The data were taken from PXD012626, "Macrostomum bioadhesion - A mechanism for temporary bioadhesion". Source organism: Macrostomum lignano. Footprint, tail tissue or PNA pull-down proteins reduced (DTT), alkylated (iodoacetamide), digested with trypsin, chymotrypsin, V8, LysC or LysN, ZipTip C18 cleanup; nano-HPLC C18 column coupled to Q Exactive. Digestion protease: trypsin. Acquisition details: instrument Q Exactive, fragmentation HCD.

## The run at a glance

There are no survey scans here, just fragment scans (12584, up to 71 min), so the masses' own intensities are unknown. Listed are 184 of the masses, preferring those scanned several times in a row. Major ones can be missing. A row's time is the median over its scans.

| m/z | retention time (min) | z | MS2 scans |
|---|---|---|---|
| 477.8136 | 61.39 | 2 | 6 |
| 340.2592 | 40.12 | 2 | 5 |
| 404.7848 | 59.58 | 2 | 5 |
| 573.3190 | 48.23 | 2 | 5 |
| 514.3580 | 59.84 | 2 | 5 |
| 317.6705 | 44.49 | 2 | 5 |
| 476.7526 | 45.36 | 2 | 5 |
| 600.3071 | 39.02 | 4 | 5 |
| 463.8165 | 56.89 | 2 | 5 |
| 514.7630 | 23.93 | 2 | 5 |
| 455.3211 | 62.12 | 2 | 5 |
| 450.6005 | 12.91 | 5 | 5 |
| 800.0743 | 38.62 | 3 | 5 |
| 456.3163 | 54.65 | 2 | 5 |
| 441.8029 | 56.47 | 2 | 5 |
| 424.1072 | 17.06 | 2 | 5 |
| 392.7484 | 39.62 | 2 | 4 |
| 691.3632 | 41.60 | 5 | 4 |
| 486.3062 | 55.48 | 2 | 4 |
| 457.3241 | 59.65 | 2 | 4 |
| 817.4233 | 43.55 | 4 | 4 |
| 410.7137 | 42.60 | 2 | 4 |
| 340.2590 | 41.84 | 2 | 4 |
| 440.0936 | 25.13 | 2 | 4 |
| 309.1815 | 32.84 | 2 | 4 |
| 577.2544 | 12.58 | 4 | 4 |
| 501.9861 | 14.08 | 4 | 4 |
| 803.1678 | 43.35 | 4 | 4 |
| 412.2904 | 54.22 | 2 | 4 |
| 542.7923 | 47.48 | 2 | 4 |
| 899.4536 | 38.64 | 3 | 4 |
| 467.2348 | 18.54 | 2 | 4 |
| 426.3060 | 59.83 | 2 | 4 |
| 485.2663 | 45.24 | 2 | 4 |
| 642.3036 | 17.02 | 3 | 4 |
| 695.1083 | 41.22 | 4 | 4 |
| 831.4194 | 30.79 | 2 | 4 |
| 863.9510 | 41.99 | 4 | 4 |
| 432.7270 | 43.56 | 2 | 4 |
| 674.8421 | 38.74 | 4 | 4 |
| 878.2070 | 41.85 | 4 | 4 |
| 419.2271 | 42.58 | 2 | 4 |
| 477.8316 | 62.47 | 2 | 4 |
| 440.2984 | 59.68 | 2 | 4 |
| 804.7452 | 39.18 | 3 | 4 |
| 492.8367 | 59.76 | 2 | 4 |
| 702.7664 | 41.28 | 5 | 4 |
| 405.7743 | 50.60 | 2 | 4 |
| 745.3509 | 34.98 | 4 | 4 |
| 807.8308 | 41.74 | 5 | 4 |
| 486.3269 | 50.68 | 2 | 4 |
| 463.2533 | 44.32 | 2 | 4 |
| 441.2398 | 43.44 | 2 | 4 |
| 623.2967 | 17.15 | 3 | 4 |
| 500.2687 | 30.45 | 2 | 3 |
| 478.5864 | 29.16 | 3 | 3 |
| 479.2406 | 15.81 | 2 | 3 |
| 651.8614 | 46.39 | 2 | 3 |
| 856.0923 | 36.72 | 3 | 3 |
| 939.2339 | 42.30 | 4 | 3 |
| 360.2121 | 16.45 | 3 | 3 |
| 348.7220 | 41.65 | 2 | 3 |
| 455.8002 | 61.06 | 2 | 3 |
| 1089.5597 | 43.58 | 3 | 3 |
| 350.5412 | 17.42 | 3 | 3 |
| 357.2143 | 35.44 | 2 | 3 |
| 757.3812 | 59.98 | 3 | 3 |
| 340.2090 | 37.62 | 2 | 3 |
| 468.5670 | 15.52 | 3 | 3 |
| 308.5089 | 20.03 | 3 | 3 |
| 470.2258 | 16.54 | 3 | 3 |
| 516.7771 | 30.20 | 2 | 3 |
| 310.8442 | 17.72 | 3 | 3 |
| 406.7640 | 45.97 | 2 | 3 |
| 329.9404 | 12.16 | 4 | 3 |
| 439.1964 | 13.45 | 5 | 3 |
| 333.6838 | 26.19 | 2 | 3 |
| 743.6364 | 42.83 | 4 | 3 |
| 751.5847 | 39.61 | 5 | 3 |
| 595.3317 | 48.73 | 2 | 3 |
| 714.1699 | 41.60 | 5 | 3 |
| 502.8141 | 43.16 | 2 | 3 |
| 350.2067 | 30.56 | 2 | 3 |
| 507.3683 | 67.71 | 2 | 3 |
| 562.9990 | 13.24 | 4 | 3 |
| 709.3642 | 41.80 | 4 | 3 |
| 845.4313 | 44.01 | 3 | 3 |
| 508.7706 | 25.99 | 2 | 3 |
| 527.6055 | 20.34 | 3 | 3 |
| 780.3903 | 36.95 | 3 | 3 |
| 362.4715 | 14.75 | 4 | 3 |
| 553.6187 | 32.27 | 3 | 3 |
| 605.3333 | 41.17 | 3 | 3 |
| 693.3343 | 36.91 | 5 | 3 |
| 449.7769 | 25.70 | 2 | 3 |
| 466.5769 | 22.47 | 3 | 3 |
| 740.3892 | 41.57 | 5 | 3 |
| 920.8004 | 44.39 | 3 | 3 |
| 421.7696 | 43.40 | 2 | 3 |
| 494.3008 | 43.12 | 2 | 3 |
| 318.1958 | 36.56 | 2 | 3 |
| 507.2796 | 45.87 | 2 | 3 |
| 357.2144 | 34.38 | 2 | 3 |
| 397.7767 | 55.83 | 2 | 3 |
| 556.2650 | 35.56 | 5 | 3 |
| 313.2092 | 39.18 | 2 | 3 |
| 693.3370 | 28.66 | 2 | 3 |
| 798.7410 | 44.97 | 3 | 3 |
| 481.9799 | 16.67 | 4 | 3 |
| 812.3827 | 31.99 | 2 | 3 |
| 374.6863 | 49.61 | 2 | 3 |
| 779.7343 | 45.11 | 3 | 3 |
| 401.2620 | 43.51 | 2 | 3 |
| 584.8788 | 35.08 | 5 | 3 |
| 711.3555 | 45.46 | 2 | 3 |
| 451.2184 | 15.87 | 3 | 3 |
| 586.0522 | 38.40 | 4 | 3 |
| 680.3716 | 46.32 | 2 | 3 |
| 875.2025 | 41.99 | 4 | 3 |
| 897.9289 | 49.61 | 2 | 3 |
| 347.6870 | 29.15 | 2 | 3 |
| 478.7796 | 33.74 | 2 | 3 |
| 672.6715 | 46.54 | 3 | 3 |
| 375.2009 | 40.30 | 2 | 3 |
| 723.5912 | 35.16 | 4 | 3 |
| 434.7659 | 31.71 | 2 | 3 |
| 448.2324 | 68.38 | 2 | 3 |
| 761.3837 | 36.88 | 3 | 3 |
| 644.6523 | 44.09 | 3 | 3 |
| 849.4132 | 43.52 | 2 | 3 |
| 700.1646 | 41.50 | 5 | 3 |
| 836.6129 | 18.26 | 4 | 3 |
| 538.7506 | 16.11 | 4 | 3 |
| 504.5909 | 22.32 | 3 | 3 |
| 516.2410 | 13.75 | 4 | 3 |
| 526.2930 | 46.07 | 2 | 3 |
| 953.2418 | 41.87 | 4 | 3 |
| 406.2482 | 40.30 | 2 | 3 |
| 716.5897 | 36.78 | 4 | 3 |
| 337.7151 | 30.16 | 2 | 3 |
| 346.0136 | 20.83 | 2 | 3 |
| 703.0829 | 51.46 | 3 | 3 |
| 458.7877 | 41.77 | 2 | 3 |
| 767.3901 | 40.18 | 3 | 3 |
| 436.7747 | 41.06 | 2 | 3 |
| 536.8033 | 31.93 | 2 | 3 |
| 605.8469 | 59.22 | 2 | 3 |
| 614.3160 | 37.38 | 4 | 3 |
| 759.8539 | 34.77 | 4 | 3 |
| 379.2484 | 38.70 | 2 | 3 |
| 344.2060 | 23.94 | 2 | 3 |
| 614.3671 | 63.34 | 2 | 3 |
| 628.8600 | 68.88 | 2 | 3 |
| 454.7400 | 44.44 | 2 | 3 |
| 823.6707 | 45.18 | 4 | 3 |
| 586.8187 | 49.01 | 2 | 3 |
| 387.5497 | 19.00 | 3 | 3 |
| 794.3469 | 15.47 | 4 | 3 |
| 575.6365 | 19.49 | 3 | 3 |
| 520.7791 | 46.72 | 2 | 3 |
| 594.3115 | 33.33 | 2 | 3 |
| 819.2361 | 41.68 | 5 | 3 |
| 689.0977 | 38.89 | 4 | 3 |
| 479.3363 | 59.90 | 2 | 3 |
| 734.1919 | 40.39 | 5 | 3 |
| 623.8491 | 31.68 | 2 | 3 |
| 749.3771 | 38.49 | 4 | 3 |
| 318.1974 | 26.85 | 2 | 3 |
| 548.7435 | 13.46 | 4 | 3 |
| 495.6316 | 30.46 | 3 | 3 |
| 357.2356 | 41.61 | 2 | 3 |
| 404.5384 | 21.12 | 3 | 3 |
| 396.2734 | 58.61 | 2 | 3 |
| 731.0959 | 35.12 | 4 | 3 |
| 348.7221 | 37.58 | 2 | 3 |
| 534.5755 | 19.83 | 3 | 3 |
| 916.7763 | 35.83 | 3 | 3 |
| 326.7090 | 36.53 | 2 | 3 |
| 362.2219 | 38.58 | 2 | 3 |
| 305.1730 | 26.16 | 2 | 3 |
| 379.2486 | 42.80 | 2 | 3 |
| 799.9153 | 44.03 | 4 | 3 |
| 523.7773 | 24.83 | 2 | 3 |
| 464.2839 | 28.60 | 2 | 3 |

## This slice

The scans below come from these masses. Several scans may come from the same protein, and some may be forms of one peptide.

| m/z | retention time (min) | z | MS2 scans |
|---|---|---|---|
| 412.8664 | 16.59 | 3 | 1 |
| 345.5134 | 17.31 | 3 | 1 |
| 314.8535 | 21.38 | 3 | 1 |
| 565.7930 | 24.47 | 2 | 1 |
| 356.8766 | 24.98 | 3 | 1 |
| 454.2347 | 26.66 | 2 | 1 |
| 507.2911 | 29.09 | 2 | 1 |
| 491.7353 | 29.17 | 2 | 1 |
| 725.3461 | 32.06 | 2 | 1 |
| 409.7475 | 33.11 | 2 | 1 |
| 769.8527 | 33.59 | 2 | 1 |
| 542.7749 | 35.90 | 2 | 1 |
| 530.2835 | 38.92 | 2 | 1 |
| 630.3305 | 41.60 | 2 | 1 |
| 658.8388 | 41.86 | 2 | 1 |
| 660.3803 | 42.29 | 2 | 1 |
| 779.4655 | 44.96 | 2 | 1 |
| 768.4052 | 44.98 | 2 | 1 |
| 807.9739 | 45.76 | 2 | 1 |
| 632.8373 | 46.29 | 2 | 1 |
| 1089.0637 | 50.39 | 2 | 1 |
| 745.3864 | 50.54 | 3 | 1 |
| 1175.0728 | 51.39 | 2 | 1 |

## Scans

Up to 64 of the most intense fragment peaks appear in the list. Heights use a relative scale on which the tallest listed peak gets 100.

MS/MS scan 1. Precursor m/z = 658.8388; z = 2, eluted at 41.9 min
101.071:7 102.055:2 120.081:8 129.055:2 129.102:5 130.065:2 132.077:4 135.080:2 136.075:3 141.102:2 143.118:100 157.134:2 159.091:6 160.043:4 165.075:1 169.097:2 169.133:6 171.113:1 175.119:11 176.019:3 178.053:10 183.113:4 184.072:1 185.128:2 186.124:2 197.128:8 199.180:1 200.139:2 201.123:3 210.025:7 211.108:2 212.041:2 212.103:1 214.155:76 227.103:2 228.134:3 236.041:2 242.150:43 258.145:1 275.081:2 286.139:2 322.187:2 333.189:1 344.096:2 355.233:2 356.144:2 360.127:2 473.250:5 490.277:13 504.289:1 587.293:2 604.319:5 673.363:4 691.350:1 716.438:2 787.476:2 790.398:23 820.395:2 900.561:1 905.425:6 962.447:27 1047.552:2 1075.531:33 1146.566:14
Fragment matches:
* 175.119 = y1 +R
* 322.187 = y2 +F
* 490.277 = y4 +PA
* 604.319 = y5 +N
* 790.398 = y6 +W
* 905.425 = y7 +D
* 962.447 = y8 +G
* 1075.531 = y9 +L
* 1146.566 = y10 +A
* 171.113 = b1 +(+57.02)-L
* 242.150 = b2 +A
* 355.233 = b3 +L
* 473.250 = y4-NH3
* 587.293 = y5-NH3
* 143.118 = a1
* 214.155 = a2
* 141.102 = internal PA-CO
* 157.134 = internal AL-CO
* 169.097 = internal PA
* 185.128 = internal AL
* 212.103 = internal NP
* 286.139 = internal LGD
* 120.081 = imm F
* 159.091 = imm W
Shortlist: {"(+57.02)-LALGDWNPAFR": "85%", "other": "15%"}
Protein: VWFD domain-containing protein (A0A1I8GGF5)

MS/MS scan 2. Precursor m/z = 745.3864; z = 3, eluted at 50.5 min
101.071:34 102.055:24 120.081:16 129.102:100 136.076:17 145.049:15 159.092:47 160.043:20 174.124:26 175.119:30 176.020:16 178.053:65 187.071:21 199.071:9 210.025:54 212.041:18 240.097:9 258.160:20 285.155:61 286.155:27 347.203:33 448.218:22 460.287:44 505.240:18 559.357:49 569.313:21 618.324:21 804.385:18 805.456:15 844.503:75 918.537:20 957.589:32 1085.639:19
Fragment matches:
* 175.119 = y1 +R
* 347.203 = y3 +TA
* 460.287 = y4 +L
* 559.357 = y5 +V
* 844.503 = y7 +VW
* 957.589 = y8 +I
* 1085.639 = y9 +Q
* 285.155 = b2 +(+57.02)-VQ
* 448.218 = b3 +Y
* 505.240 = b4 +G
* 618.324 = b5 +L
* 804.385 = b7 +GE
* 129.102 = a1
* 187.071 = internal GE
* 258.160 = internal VW-CO
* 286.155 = internal VW
* 101.071 = imm Q
* 102.055 = imm E
* 136.076 = imm Y
* 159.092 = imm W
Shortlist: {"(+57.02)-VQYGLGEDTEQIVWVLTAR": "75%", "other": "25%"}
Protein: VWFD domain-containing protein (A0A1I8GGF5), if the peptide is right

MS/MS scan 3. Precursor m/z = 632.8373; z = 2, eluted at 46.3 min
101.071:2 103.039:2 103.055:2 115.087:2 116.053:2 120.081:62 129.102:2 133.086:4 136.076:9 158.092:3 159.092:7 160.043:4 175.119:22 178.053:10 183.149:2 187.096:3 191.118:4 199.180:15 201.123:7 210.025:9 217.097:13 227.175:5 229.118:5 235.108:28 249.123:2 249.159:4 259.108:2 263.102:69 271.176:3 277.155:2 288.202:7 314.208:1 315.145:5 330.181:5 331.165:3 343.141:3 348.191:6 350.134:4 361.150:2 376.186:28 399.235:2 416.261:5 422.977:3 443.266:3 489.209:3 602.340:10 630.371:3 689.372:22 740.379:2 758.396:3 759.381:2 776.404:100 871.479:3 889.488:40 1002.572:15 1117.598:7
Fragment matches:
* 175.119 = y1 +R
* 288.202 = y2 +I
* 416.261 = y3 +Q
* 602.340 = y4 +W
* 689.372 = y5 +S
* 776.404 = y6 +S
* 889.488 = y7 +L
* 1002.572 = y8 +L
* 1117.598 = y9 +D
* 263.102 = b2 +FD
* 376.186 = b3 +L
* 158.092 = y1-NH3
* 271.176 = y2-NH3
* 399.235 = y3-NH3
* 758.396 = y6-H2O
* 759.381 = y6-NH3
* 871.479 = y7-H2O
* 235.108 = a2
* 348.191 = a3
* 199.180 = internal LL-CO
* 201.123 = internal LS
* 227.175 = internal LL
* 229.118 = internal DL
* 314.208 = internal LLS
* 315.145 = internal WQ
* 343.141 = internal SSW-H2O
* 361.150 = internal SSW
* 489.209 = internal SSWQ
* 101.071 = imm Q
* 120.081 = imm F
* 159.092 = imm W
Shortlist: {"FDLLSSWQIR": "99%"}
Protein: VWFD domain-containing protein (A0A1I8GGF5)

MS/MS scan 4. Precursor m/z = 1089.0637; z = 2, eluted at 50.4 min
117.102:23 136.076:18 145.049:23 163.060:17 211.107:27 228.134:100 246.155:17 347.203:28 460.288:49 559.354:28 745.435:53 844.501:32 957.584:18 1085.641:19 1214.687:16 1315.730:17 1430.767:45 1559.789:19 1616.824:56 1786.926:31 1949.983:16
Fragment matches:
* 246.155 = y2 +AR
* 347.203 = y3 +T
* 460.288 = y4 +L
* 559.354 = y5 +V
* 745.435 = y6 +W
* 844.501 = y7 +V
* 957.584 = y8 +I
* 1085.641 = y9 +Q
* 1214.687 = y10 +E
* 1315.730 = y11 +T
* 1430.767 = y12 +D
* 1559.789 = y13 +E
* 1616.824 = y14 +G
* 1786.926 = y16 +GL
* 1949.983 = y17 +Y
* 228.134 = b2 +VQ
* 211.107 = b2-NH3
* 136.076 = imm Y
Shortlist: {"VQYGLGEDTEQIVWVLTAR": "99%"}
Protein: VWFD domain-containing protein (A0A1I8GGF5)

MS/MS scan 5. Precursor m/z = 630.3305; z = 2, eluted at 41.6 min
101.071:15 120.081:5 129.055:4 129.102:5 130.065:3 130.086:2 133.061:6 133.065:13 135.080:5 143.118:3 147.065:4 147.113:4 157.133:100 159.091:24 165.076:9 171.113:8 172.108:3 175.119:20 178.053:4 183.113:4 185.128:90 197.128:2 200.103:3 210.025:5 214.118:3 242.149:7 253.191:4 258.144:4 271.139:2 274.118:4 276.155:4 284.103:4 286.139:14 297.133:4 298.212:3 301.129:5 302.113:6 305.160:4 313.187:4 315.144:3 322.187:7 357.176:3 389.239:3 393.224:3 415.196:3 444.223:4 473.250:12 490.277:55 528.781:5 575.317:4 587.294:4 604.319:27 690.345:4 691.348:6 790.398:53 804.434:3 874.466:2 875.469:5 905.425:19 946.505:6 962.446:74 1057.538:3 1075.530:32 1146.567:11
Compared with scan 1, this peptide measures about 57.02 Da lighter. Recurring here: that scan's y2, y4, y5, y6, y7, y8, y9 and y10. Shifted by that mass: scan 1's b2 to 185.128, b3 to 298.212.
Fragment matches:
* 175.119 = y1 +R
* 322.187 = y2 +F
* 393.224 = y3 +A
* 490.277 = y4 +P
* 604.319 = y5 +N
* 790.398 = y6 +W
* 905.425 = y7 +D
* 962.446 = y8 +G
* 1075.530 = y9 +L
* 1146.567 = y10 +A
* 185.128 = b2 +LA
* 298.212 = b3 +L
* 305.160 = y2-NH3
* 473.250 = y4-NH3
* 587.294 = y5-NH3
* 157.133 = a2
* 143.118 = internal LG-CO
* 171.113 = internal LG
* 242.149 = internal ALG
* 274.118 = internal DW-CO
* 286.139 = internal LGD
* 301.129 = internal WN
* 302.113 = internal DW
* 357.176 = internal ALGD
* 120.081 = imm F
* 159.091 = imm W
Shortlist: {"LALGDWNPAFR": "99%"}
Protein: VWFD domain-containing protein (A0A1I8GGF5)
Likely interfering peptide: AIQAAIDWLEK, charge 2, m/z 629.35; its peaks: y1 147.113, y2 276.155, b3 313.187, y3 389.239, y4 575.317, y5 690.345, y7 874.466

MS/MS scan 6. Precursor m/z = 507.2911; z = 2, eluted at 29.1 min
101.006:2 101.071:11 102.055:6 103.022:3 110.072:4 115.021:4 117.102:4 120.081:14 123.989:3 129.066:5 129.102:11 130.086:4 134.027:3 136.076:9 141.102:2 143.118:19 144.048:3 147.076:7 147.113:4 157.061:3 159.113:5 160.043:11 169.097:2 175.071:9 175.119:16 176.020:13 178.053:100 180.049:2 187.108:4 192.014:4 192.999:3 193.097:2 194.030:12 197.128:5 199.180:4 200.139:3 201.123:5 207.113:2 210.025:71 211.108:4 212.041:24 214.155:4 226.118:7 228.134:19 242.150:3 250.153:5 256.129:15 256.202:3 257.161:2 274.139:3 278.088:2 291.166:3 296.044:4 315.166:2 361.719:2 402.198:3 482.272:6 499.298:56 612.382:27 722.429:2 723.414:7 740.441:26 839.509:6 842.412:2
Fragment matches:
* 175.119 = y1 +R
* 499.298 = y4 +PQV
* 250.153 = y4^2+
* 612.382 = y5 +L
* 740.441 = y6 +Q
* 839.509 = y7 +V
* 175.071 = b2 +SS
* 274.139 = b3 +V
* 402.198 = b4 +Q
* 257.161 = y2-NH3
* 482.272 = y4-NH3
* 723.414 = y6-NH3
* 157.061 = b2-H2O
* 256.129 = b3-H2O
* 147.076 = a2
* 315.166 = internal SVQ
* 101.071 = imm Q
Shortlist: {"SSVQLPQVR": "99%"}
Protein: VWFD domain-containing protein (A0A1I8GGF5)

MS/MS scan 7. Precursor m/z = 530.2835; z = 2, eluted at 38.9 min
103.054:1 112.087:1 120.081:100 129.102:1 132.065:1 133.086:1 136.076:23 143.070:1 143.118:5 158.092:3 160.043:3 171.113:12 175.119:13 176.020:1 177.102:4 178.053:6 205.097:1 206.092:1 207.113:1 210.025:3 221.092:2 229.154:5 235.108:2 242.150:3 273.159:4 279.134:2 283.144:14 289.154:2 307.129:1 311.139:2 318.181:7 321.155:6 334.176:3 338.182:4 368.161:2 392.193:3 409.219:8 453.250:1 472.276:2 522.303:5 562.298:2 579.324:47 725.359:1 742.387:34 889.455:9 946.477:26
Fragment matches:
* 175.119 = y1 +R
* 338.182 = y2 +Y
* 409.219 = y3 +A
* 522.303 = y4 +L
* 579.324 = y5 +G
* 742.387 = y6 +Y
* 889.455 = y7 +F
* 946.477 = y8 +G
* 171.113 = b2 +LG
* 318.181 = b3 +F
* 158.092 = y1-NH3
* 321.155 = y2-NH3
* 392.193 = y3-NH3
* 562.298 = y5-NH3
* 725.359 = y6-NH3
* 143.118 = a2
* 177.102 = internal GF-CO
* 205.097 = internal GF
* 207.113 = internal AY-CO
* 221.092 = internal YG
* 235.108 = internal AY
* 242.150 = internal GLA
* 283.144 = internal FY-CO
* 311.139 = internal FY
* 334.176 = internal YGL
* 368.161 = internal GFY
* 112.087 = imm R-NH3
* 120.081 = imm F
* 136.076 = imm Y
Shortlist: {"LGFYGLAYR": "99%"}
Protein: VWFD domain-containing protein (A0A1I8GGF5)

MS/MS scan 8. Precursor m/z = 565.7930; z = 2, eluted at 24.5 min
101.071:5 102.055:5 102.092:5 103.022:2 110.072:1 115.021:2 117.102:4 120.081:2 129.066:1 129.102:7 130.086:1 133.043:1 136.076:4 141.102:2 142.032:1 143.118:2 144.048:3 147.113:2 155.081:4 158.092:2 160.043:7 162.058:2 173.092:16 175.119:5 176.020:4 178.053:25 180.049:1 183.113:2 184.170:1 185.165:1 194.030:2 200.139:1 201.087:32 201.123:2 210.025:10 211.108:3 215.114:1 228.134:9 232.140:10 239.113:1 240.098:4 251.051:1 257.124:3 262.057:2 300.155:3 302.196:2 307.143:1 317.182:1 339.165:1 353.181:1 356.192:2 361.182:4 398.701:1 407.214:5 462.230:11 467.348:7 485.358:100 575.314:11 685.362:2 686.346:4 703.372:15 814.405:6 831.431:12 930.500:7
Fragment matches:
* 175.119 = y1 +R
* 232.140 = y2 +G
* 361.182 = y3 +E
* 462.230 = y4 +T
* 575.314 = y5 +L
* 703.372 = y6 +Q
* 831.431 = y7 +Q
* 930.500 = y8 +V
* 201.087 = b2 +AE
* 300.155 = b3 +V
* 158.092 = y1-NH3
* 215.114 = y2-NH3
* 685.362 = y6-H2O
* 686.346 = y6-NH3
* 814.405 = y7-NH3
* 407.214 = y7-H2O^2+
* 173.092 = a2
* 356.192 = internal VQQ
* 101.071 = imm Q
* 102.055 = imm E
Shortlist: {"AEVQQLTEGR": "99%"}
Protein: VWFD domain-containing protein (A0A1I8GGF5)

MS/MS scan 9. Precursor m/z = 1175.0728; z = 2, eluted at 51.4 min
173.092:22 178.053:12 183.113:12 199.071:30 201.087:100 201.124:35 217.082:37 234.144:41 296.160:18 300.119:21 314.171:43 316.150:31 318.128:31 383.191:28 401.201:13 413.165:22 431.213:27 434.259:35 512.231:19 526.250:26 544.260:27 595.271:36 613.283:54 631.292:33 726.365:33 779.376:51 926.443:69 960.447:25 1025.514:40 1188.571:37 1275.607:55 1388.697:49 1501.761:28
Fragment matches:
* 234.144 = y2 +SK
* 434.259 = y4 +SL
* 779.376 = y7 +SEE
* 926.443 = y8 +F
* 1025.514 = y9 +V
* 1188.571 = y10 +Y
* 1275.607 = y11 +S
* 1388.697 = y12 +L
* 1501.761 = y13 +L
* 201.087 = b2 +EA
* 314.171 = b3 +L
* 401.201 = b4 +S
* 631.292 = b6 +ET
* 960.447 = b9 +SEL
* 296.160 = b3-H2O
* 383.191 = b4-H2O
* 512.231 = b5-H2O
* 613.283 = b6-H2O
* 173.092 = a2
* 183.113 = internal LS-H2O
* 199.071 = internal SE-H2O
* 201.124 = internal LS
* 217.082 = internal SE
* 300.119 = internal SET-H2O
* 318.128 = internal SET
* 431.213 = internal LSET
Shortlist: {"EALSETSELLSYVFSEESLSK at M+1": "99%"}
Protein: VWFD domain-containing protein (A0A1I8GGF5)

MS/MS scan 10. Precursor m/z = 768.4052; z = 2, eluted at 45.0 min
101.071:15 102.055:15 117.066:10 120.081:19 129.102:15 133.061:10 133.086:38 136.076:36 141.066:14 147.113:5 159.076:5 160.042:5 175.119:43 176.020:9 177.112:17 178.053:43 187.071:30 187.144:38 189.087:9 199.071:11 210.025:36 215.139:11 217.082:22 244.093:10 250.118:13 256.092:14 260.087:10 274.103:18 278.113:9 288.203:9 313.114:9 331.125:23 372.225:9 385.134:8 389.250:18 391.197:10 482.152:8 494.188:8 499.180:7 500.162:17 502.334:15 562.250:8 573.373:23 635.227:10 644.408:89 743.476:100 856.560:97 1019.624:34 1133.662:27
Fragment matches:
* 175.119 = y1 +R
* 288.203 = y2 +I
* 389.250 = y3 +T
* 502.334 = y4 +L
* 573.373 = y5 +A
* 644.408 = y6 +A
* 743.476 = y7 +V
* 856.560 = y8 +L
* 1019.624 = y9 +Y
* 1133.662 = y10 +N
* 187.071 = b2 +AD
* 274.103 = b3 +S
* 372.225 = y3-NH3
* 256.092 = b3-H2O
* 385.134 = b4-H2O
* 499.180 = b5-H2O
* 500.162 = b5-NH3
* 159.076 = a2
* 187.144 = internal LT-CO
* 189.087 = internal SE-CO
* 199.071 = internal SE-H2O
* 215.139 = internal LT
* 217.082 = internal SE
* 244.093 = internal EN
* 250.118 = internal NY-CO
* 278.113 = internal NY
* 313.114 = internal SEN-H2O
* 331.125 = internal SEN
* 391.197 = internal NYL
* 494.188 = internal SENY
* 102.055 = imm E
* 136.076 = imm Y
Shortlist: {"ADSENYLVAALTIR": "99%"}
Protein: VWFD domain-containing protein (A0A1I8GGF5)

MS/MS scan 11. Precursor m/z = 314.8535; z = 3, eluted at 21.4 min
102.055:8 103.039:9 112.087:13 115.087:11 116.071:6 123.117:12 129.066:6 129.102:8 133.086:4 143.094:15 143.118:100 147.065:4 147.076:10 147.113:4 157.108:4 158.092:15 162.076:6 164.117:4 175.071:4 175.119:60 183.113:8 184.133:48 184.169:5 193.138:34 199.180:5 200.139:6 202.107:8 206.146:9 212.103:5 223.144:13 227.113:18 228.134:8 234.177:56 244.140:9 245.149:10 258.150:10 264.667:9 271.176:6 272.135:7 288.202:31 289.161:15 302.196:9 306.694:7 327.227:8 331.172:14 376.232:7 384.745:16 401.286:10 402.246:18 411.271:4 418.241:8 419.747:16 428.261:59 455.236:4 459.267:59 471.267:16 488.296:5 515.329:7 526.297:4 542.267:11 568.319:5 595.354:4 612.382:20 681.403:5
Fragment matches:
* 175.119 = y1 +R
* 288.202 = y2 +L
* 401.286 = y3 +L
* 515.329 = y4 +N
* 612.382 = y5 +P
* 306.694 = y5^2+
* 384.745 = y6^2+ +R
* 428.261 = y7^2+ +S
* 175.071 = b2 +SS
* 331.172 = b3 +R
* 542.267 = b5 +PN
* 157.108 = y1-H2O
* 158.092 = y1-NH3
* 271.176 = y2-NH3
* 595.354 = y5-NH3
* 376.232 = y6-NH3^2+
* 419.747 = y7-NH3^2+
* 147.076 = a2
* 455.236 = internal SRPN
* 112.087 = imm R-NH3
Shortlist: {"SSRPNLLR": "99%"}
Protein: VWFD domain-containing protein (A0A1I8GGF5)

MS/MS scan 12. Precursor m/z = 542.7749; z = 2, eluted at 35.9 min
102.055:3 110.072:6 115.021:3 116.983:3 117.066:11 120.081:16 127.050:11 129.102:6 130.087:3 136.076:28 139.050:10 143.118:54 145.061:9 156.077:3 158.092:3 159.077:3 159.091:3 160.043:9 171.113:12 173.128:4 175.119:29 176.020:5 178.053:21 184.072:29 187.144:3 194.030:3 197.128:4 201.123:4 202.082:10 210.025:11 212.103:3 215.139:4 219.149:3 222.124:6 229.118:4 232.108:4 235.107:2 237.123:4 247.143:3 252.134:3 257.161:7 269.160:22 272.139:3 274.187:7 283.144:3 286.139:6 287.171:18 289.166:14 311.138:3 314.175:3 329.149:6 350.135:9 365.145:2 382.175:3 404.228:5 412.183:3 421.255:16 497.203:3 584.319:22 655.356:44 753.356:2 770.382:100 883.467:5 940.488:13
Fragment matches:
* 175.119 = y1 +R
* 274.187 = y2 +V
* 421.255 = y3 +F
* 584.319 = y4 +Y
* 655.356 = y5 +A
* 770.382 = y6 +D
* 883.467 = y7 +I
* 940.488 = y8 +G
* 145.061 = b2 +GS
* 202.082 = b3 +G
* 158.092 = y1-NH3
* 257.161 = y2-NH3
* 404.228 = y3-NH3
* 753.356 = y6-NH3
* 127.050 = b2-H2O
* 184.072 = b3-H2O
* 412.183 = b5-H2O
* 117.066 = a2
* 143.118 = internal GI-CO
* 171.113 = internal GI
* 201.123 = internal ID-CO
* 219.149 = internal FV-CO
* 229.118 = internal ID
* 235.107 = internal AY
* 247.143 = internal FV
* 283.144 = internal YF-CO
* 286.139 = internal GID
* 311.138 = internal YF
* 350.135 = internal DAY
* 382.175 = internal AYF
* 497.203 = internal DAYF
* 120.081 = imm F
* 136.076 = imm Y
Shortlist: {"GSGIDAYFVR": "99%"}
Protein: VWFD domain-containing protein (A0A1I8GGF5)

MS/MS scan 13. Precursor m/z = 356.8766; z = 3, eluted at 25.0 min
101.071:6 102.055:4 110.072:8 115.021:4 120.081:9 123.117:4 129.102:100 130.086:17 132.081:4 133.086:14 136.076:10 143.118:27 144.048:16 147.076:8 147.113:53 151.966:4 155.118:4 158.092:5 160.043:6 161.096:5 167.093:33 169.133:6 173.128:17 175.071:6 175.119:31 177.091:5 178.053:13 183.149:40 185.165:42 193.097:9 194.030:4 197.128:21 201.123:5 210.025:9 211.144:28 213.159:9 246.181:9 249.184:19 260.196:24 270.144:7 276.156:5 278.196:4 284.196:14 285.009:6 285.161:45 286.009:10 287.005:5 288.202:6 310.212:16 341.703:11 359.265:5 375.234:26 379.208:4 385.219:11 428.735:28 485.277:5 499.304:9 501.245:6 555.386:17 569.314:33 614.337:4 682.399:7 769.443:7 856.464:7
Fragment matches:
* 175.119 = y1 +R
* 288.202 = y2 +L
* 375.234 = y3 +S
* 569.314 = y4 +H(+57.02)
* 285.161 = y4^2+
* 682.399 = y5 +I
* 341.703 = y5^2+
* 385.219 = y6^2+ +S
* 856.464 = y7 +S
* 428.735 = y7^2+
* 485.277 = y8^2+ +L
* 213.159 = b2 +VL
* 158.092 = y1-NH3
* 276.156 = y4-H2O^2+
* 185.165 = a2
* 110.072 = imm H
Shortlist: {"VLSSIH(+57.02)SLR": "90%"}
Protein: VWFD domain-containing protein (A0A1I8GGF5)

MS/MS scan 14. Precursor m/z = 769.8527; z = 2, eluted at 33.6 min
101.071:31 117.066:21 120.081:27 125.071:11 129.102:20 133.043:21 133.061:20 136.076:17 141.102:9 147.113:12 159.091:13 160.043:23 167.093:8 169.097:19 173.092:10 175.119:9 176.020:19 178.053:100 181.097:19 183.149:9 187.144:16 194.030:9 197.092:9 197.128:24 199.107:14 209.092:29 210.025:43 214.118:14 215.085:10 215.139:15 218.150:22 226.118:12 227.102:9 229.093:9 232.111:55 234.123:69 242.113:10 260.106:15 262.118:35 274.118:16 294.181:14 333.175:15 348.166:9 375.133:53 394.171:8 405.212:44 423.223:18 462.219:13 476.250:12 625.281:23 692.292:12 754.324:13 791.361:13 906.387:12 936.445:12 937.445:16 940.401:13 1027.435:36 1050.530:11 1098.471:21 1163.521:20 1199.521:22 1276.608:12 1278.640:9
Fragment matches:
* 147.113 = y1 +K
* 218.150 = y2 +A
* 333.175 = y3 +D
* 462.219 = y4 +E
* 625.281 = y5 +Y
* 754.324 = y6 +E
* 940.401 = y7 +W
* 1027.435 = y8 +S
* 1098.471 = y9 +A
* 1199.521 = y10 +T
* 227.102 = b2 +EP
* 129.102 = y1-H2O
* 209.092 = b2-H2O
* 423.223 = b4-H2O
* 199.107 = a2
* 136.076 = imm Y
* 159.091 = imm W
Shortlist: {"EPITASWEYEDAK": "99%"}
Protein: VWFD domain-containing protein (A0A1I8GGF5)

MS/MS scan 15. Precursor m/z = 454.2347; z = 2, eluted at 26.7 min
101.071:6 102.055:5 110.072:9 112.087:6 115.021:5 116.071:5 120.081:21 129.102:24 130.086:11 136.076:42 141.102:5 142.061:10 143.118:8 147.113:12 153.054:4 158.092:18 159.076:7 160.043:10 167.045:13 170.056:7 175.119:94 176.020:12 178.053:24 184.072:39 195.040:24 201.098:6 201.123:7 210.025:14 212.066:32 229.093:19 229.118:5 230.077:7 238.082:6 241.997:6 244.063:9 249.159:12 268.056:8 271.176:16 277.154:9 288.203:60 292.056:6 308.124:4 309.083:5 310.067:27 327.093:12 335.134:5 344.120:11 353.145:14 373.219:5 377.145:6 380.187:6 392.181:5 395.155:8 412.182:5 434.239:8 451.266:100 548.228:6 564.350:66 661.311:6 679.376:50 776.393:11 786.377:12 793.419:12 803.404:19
Fragment matches:
* 175.119 = y1 +R
* 288.203 = y2 +I
* 451.266 = y3 +Y
* 564.350 = y4 +L
* 679.376 = y5 +D
* 793.419 = y6 +N
* 229.093 = b2 +NN
* 344.120 = b3 +D
* 158.092 = y1-NH3
* 271.176 = y2-NH3
* 434.239 = y3-NH3
* 776.393 = y6-NH3
* 212.066 = b2-NH3
* 327.093 = b3-NH3
* 201.098 = a2
* 201.123 = internal DL-CO
* 229.118 = internal DL
* 230.077 = internal ND
* 249.159 = internal LY-CO
* 277.154 = internal LY
* 392.181 = internal DLY
* 112.087 = imm R-NH3
* 136.076 = imm Y
Shortlist: {"NNDLYIR": "99%"}
Protein: VWFD domain-containing protein (A0A1I8GGF5)

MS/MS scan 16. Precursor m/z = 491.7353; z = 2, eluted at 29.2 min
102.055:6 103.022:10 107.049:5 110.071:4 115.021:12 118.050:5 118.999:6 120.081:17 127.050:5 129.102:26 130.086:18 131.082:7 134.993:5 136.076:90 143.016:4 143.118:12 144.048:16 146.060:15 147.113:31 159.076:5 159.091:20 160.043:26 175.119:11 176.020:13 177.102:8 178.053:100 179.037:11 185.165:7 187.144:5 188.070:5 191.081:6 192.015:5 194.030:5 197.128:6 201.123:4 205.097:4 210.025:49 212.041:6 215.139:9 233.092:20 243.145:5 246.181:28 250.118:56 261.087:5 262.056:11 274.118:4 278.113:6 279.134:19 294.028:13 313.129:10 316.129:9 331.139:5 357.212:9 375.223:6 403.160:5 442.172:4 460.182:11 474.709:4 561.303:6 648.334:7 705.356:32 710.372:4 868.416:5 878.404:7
Fragment matches:
* 147.113 = y1 +K
* 246.181 = y2 +V
* 375.223 = y3 +E
* 561.303 = y4 +W
* 648.334 = y5 +S
* 705.356 = y6 +G
* 868.416 = y7 +Y
* 278.113 = b2 +NY
* 129.102 = y1-H2O
* 130.086 = y1-NH3
* 357.212 = y3-H2O
* 261.087 = b2-NH3
* 250.118 = a2
* 313.129 = internal GSW-H2O
* 331.139 = internal GSW
* 403.160 = internal SWE
* 460.182 = internal GSWE
* 102.055 = imm E
* 136.076 = imm Y
* 159.091 = imm W
Shortlist: {"NYGSWEVK": "99%"}
Protein: VWFD domain-containing protein (A0A1I8GGF5)

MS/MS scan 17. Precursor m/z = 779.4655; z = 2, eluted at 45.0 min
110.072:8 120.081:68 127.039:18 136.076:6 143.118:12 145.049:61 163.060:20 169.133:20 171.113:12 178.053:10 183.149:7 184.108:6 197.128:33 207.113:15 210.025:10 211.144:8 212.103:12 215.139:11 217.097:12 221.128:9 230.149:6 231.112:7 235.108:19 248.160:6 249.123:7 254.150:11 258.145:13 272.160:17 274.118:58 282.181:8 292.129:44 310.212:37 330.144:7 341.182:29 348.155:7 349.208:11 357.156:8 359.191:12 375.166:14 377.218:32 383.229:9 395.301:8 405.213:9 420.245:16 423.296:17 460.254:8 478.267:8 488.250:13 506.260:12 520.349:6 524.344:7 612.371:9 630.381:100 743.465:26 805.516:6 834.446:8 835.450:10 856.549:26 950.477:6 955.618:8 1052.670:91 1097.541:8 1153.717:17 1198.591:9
Fragment matches:
* 248.160 = y2 +TK
* 349.208 = y3 +T
* 420.245 = y4 +A
* 630.381 = y6 +PI
* 743.465 = y7 +L
* 856.549 = y8 +L
* 955.618 = y9 +V
* 1052.670 = y10 +P
* 1153.717 = y11 +T
* 235.108 = b2 +FS
* 292.129 = b3 +G
* 405.213 = b4 +L
* 506.260 = b5 +T
* 230.149 = y2-H2O
* 612.371 = y6-H2O
* 217.097 = b2-H2O
* 274.118 = b3-H2O
* 488.250 = b5-H2O
* 207.113 = a2
* 377.218 = a4
* 478.267 = a5
* 143.118 = internal GL-CO
* 169.133 = internal PV-CO
* 171.113 = internal GL
* 183.149 = internal LP-CO
* 197.128 = internal PV
* 211.144 = internal LP
* 215.139 = internal LT
* 254.150 = internal GLT-H2O
* 258.145 = internal SGL
* 272.160 = internal GLT
* 282.181 = internal PIA
* 310.212 = internal PVL
* 359.191 = internal SGLT
* 383.229 = internal PIAT
* 423.296 = internal PVLL
* 520.349 = internal PVLLP
* 120.081 = imm F
Shortlist: {"FSGLTPVLLPIATTK": "99%"}
Protein: VWFD domain-containing protein (A0A1I8GGF5)

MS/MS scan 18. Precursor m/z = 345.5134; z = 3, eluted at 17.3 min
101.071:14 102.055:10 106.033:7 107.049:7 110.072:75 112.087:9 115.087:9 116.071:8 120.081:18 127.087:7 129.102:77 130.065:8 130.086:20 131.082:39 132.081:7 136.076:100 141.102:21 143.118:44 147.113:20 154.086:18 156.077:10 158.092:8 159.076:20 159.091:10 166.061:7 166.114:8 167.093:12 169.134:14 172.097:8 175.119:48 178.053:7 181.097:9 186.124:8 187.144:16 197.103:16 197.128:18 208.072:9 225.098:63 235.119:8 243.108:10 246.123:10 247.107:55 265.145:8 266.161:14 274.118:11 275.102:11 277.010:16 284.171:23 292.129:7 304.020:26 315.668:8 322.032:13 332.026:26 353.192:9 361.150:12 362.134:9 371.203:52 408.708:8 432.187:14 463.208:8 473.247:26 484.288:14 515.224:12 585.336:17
Fragment matches:
* 147.113 = y1 +K
* 284.171 = y2 +H
* 371.203 = y3 +S
* 484.288 = y4 +I
* 585.336 = y5 +T
* 292.129 = b2 +QY
* 129.102 = y1-H2O
* 130.086 = y1-NH3
* 266.161 = y2-H2O
* 353.192 = y3-H2O
* 274.118 = b2-H2O
* 275.102 = b2-NH3
* 361.150 = b3-H2O
* 362.134 = b3-NH3
* 432.187 = b4-H2O
* 101.071 = a1
* 110.072 = imm H
* 136.076 = imm Y
Shortlist: {"QYSATISHK": "99%"}
Protein: VWFD domain-containing protein (A0A1I8GGF5)

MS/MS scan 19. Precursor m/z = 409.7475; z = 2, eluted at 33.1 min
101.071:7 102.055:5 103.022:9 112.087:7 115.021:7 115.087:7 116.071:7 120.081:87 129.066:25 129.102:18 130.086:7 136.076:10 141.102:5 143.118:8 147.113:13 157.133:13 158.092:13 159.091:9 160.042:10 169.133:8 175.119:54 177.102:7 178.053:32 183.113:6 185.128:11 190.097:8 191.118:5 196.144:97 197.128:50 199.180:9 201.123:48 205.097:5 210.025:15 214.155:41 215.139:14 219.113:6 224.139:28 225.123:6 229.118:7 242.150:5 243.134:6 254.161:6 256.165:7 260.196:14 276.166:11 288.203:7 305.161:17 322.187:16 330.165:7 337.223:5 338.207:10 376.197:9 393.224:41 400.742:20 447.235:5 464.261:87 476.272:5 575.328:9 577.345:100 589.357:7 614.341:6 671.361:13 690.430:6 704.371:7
Fragment matches:
* 175.119 = y1 +R
* 322.187 = y2 +F
* 393.224 = y3 +A
* 464.261 = y4 +A
* 577.345 = y5 +L
* 690.430 = y6 +I
* 242.150 = b2 +QI
* 158.092 = y1-NH3
* 305.161 = y2-NH3
* 376.197 = y3-NH3
* 447.235 = y4-NH3
* 224.139 = b2-H2O
* 225.123 = b2-NH3
* 337.223 = b3-H2O
* 338.207 = b3-NH3
* 101.071 = a1
* 214.155 = a2
* 400.742 = prec-H2O^2+
* 157.133 = internal LA-CO
* 185.128 = internal LA
* 191.118 = internal AF-CO
* 219.113 = internal AF
* 256.165 = internal LAA
* 112.087 = imm R-NH3
* 120.081 = imm F
Shortlist: {"QILAAFR": "99%"}
Protein: VWFD domain-containing protein (A0A1I8GGF5)

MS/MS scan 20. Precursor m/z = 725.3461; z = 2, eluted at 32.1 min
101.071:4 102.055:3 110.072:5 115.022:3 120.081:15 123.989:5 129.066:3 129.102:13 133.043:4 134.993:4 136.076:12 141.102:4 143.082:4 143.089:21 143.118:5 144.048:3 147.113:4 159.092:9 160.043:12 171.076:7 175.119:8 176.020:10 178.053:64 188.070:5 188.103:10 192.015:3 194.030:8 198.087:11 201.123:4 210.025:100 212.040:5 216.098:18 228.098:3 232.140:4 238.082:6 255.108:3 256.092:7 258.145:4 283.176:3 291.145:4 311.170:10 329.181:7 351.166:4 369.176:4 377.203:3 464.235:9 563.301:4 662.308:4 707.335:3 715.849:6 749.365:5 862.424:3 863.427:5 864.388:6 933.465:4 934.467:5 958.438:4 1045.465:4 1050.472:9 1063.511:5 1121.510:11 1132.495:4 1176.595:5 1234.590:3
Fragment matches:
* 147.113 = y1 +K
* 377.203 = y3 +TE
* 464.235 = y4 +S
* 563.301 = y5 +V
* 749.365 = y7 +AD
* 864.388 = y8 +D
* 1050.472 = y9 +W
* 1121.510 = y10 +A
* 1234.590 = y11 +I
* 216.098 = b2 +NT
* 329.181 = b3 +I
* 129.102 = y1-H2O
* 258.145 = y2-H2O
* 198.087 = b2-H2O
* 311.170 = b3-H2O
* 188.103 = a2
* 102.055 = imm E
* 159.092 = imm W
Shortlist: {"NTIAWDADVSTEK": "99%"}
Protein: VWFD domain-containing protein (A0A1I8GGF5)

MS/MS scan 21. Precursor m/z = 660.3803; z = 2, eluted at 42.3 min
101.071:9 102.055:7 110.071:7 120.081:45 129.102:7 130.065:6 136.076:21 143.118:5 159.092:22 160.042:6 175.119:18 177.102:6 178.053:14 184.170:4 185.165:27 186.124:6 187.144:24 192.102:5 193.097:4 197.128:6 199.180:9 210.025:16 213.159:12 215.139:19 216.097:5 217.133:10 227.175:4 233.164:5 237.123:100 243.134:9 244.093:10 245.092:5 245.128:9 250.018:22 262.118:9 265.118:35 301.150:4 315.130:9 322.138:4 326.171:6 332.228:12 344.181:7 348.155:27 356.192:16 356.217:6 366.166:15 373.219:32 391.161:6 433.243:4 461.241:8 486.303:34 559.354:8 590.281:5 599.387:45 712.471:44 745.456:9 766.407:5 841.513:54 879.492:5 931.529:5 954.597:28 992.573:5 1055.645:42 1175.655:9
Fragment matches:
* 175.119 = y1 +R
* 373.219 = y3 +PT
* 486.303 = y4 +L
* 599.387 = y5 +I
* 712.471 = y6 +I
* 841.513 = y7 +E
* 954.597 = y8 +L
* 1055.645 = y9 +T
* 265.118 = b2 +TY
* 366.166 = b3 +T
* 356.192 = y3-NH3
* 348.155 = b3-H2O
* 461.241 = b4-H2O
* 590.281 = b5-H2O
* 237.123 = a2
* 187.144 = internal TL-CO
* 197.128 = internal TL-H2O
* 199.180 = internal II-CO
* 215.139 = internal TL
* 227.175 = internal II
* 243.134 = internal LE
* 326.171 = internal TLE-H2O
* 344.181 = internal TLE
* 356.217 = internal LEI
* 102.055 = imm E
* 136.076 = imm Y
Shortlist: {"TYTLEIILPTR": "99%"}
Protein: VWFD domain-containing protein (A0A1I8GGF5)

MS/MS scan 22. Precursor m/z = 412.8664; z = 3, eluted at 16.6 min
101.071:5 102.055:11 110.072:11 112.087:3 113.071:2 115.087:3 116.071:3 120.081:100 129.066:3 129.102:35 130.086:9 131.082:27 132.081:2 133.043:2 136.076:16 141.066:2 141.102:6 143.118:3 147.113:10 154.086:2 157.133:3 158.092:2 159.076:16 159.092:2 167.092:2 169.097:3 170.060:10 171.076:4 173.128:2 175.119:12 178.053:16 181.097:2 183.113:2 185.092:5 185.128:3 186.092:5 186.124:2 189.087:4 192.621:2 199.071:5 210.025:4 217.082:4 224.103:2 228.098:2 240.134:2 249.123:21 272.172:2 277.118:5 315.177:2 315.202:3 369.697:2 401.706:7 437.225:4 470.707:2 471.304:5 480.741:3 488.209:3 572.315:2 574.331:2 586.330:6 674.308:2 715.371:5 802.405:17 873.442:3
Fragment matches:
* 147.113 = y1 +K
* 315.202 = y3 +PA
* 471.304 = y4 +R
* 586.330 = y5 +D
* 715.371 = y6 +E
* 802.405 = y7 +S
* 401.706 = y7^2+
* 873.442 = y8 +A
* 437.225 = y8^2+
* 480.741 = y9^2+ +S
* 277.118 = b2 +FE
* 129.102 = y1-H2O
* 130.086 = y1-NH3
* 249.123 = a2
* 131.082 = internal SA-CO
* 141.066 = internal SA-H2O
* 141.102 = internal PA-CO
* 159.076 = internal SA
* 169.097 = internal PA
* 189.087 = internal ES-CO
* 199.071 = internal ES-H2O
* 217.082 = internal ES
* 488.209 = internal SEDR
* 102.055 = imm E
* 112.087 = imm R-NH3
* 120.081 = imm F
Shortlist: {"FESASEDRPAK": "99%"}
Protein: VWFD domain-containing protein (A0A1I8GGF5)

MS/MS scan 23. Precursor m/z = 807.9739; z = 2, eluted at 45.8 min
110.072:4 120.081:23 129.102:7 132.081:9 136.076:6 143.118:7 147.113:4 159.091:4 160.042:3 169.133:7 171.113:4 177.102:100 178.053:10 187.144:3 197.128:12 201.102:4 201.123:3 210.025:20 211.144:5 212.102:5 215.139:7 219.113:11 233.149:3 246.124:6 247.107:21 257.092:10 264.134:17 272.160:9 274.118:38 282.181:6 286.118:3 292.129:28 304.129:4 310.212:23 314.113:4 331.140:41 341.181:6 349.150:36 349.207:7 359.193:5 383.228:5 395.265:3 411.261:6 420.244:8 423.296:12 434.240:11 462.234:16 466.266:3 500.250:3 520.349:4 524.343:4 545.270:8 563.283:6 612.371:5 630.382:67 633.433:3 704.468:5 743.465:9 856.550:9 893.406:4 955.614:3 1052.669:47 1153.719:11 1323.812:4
Against scan 17, this peptide measures about 57.02 Da heavier. The peaks in common include scan 17's y3, y4, y6, y7, y8, y9, y10 and y11. Shifted by that mass: that scan's b2 to 292.129, b3 to 349.150, b4 to 462.234, b5 to 563.283.
Fragment matches:
* 147.113 = y1 +K
* 349.207 = y3 +TT
* 420.244 = y4 +A
* 630.382 = y6 +PI
* 743.465 = y7 +L
* 856.550 = y8 +L
* 955.614 = y9 +V
* 1052.669 = y10 +P
* 1153.719 = y11 +T
* 1323.812 = y13 +GL
* 292.129 = b2 +(+57.02)-FS
* 349.150 = b3 +G
* 462.234 = b4 +L
* 563.283 = b5 +T
* 129.102 = y1-H2O
* 612.371 = y6-H2O
* 274.118 = b2-H2O
* 331.140 = b3-H2O
* 545.270 = b5-H2O
* 177.102 = a1
* 264.134 = a2
* 434.240 = a4
* 143.118 = internal GL-CO
* 169.133 = internal PV-CO
* 171.113 = internal GL
* 187.144 = internal LT-CO
* 197.128 = internal PV
* 211.144 = internal LP
* 215.139 = internal LT
* 272.160 = internal GLT
* 282.181 = internal PIA
* 310.212 = internal PVL
* 359.193 = internal SGLT
* 383.228 = internal PIAT
* 395.265 = internal LPIA
* 411.261 = internal LTPV
* 423.296 = internal PVLL
* 520.349 = internal PVLLP
* 633.433 = internal PVLLPI
* 120.081 = imm F
Shortlist: {"(+57.02)-FSGLTPVLLPIATTK": "75%", "other": "25%"}
Protein: VWFD domain-containing protein (A0A1I8GGF5), if the peptide is right

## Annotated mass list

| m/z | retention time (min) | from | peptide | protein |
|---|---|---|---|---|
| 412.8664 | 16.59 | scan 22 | FESASEDRPAK | VWFD domain-containing protein (A0A1I8GGF5) |
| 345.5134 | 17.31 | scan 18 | QYSATISHK | VWFD domain-containing protein (A0A1I8GGF5) |
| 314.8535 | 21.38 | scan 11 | SSRPNLLR | VWFD domain-containing protein (A0A1I8GGF5) |
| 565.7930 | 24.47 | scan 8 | AEVQQLTEGR | VWFD domain-containing protein (A0A1I8GGF5) |
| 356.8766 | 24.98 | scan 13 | VLSSIH(+57.02)SLR | VWFD domain-containing protein (A0A1I8GGF5) |
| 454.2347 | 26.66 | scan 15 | NNDLYIR | VWFD domain-containing protein (A0A1I8GGF5) |
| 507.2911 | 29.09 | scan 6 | SSVQLPQVR | VWFD domain-containing protein (A0A1I8GGF5) |
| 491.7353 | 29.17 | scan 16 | NYGSWEVK | VWFD domain-containing protein (A0A1I8GGF5) |
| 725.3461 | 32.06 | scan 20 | NTIAWDADVSTEK | VWFD domain-containing protein (A0A1I8GGF5) |
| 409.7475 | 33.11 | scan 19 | QILAAFR | VWFD domain-containing protein (A0A1I8GGF5) |
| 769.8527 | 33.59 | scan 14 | EPITASWEYEDAK | VWFD domain-containing protein (A0A1I8GGF5) |
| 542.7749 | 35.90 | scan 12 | GSGIDAYFVR | VWFD domain-containing protein (A0A1I8GGF5) |
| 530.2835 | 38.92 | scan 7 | LGFYGLAYR | VWFD domain-containing protein (A0A1I8GGF5) |
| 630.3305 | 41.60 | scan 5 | LALGDWNPAFR | VWFD domain-containing protein (A0A1I8GGF5) |
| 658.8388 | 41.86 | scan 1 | (+57.02)-LALGDWNPAFR | VWFD domain-containing protein (A0A1I8GGF5) |
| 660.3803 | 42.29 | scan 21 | TYTLEIILPTR | VWFD domain-containing protein (A0A1I8GGF5) |
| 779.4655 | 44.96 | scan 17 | FSGLTPVLLPIATTK | VWFD domain-containing protein (A0A1I8GGF5) |
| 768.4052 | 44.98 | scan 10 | ADSENYLVAALTIR | VWFD domain-containing protein (A0A1I8GGF5) |
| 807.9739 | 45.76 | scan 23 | (+57.02)-FSGLTPVLLPIATTK (uncertain) | VWFD domain-containing protein (A0A1I8GGF5), if the peptide is right |
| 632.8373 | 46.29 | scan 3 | FDLLSSWQIR | VWFD domain-containing protein (A0A1I8GGF5) |
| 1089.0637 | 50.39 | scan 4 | VQYGLGEDTEQIVWVLTAR | VWFD domain-containing protein (A0A1I8GGF5) |
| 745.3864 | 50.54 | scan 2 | (+57.02)-VQYGLGEDTEQIVWVLTAR (uncertain) | VWFD domain-containing protein (A0A1I8GGF5), if the peptide is right |
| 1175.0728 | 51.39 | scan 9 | EALSETSELLSYVFSEESLSK at M+1 | VWFD domain-containing protein (A0A1I8GGF5) |

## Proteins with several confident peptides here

- Scans 1, 3, 4, 5, 6, 7, 8, 9, 10, 11, 12, 13, 14, 15, 16, 17, 18, 19, 20, 21 and 22: 20 peptides of VWFD domain-containing protein (A0A1I8GGF5). These scans cover residues 1149-1163, 1258-1266, 1471-1479, 1697-1710, 1918-1925, 2025-2031, 2130-2139, 2151-2172, 2254-2261, 2438-2447, 2451-2469, 2489-2498, 2562-2572, 2660-2670, 2689-2701, 2945-2953, 3041-3047, 3241-3261 and 3358-3368 of its 3924 residues. Scans 2 and 23 may belong here too.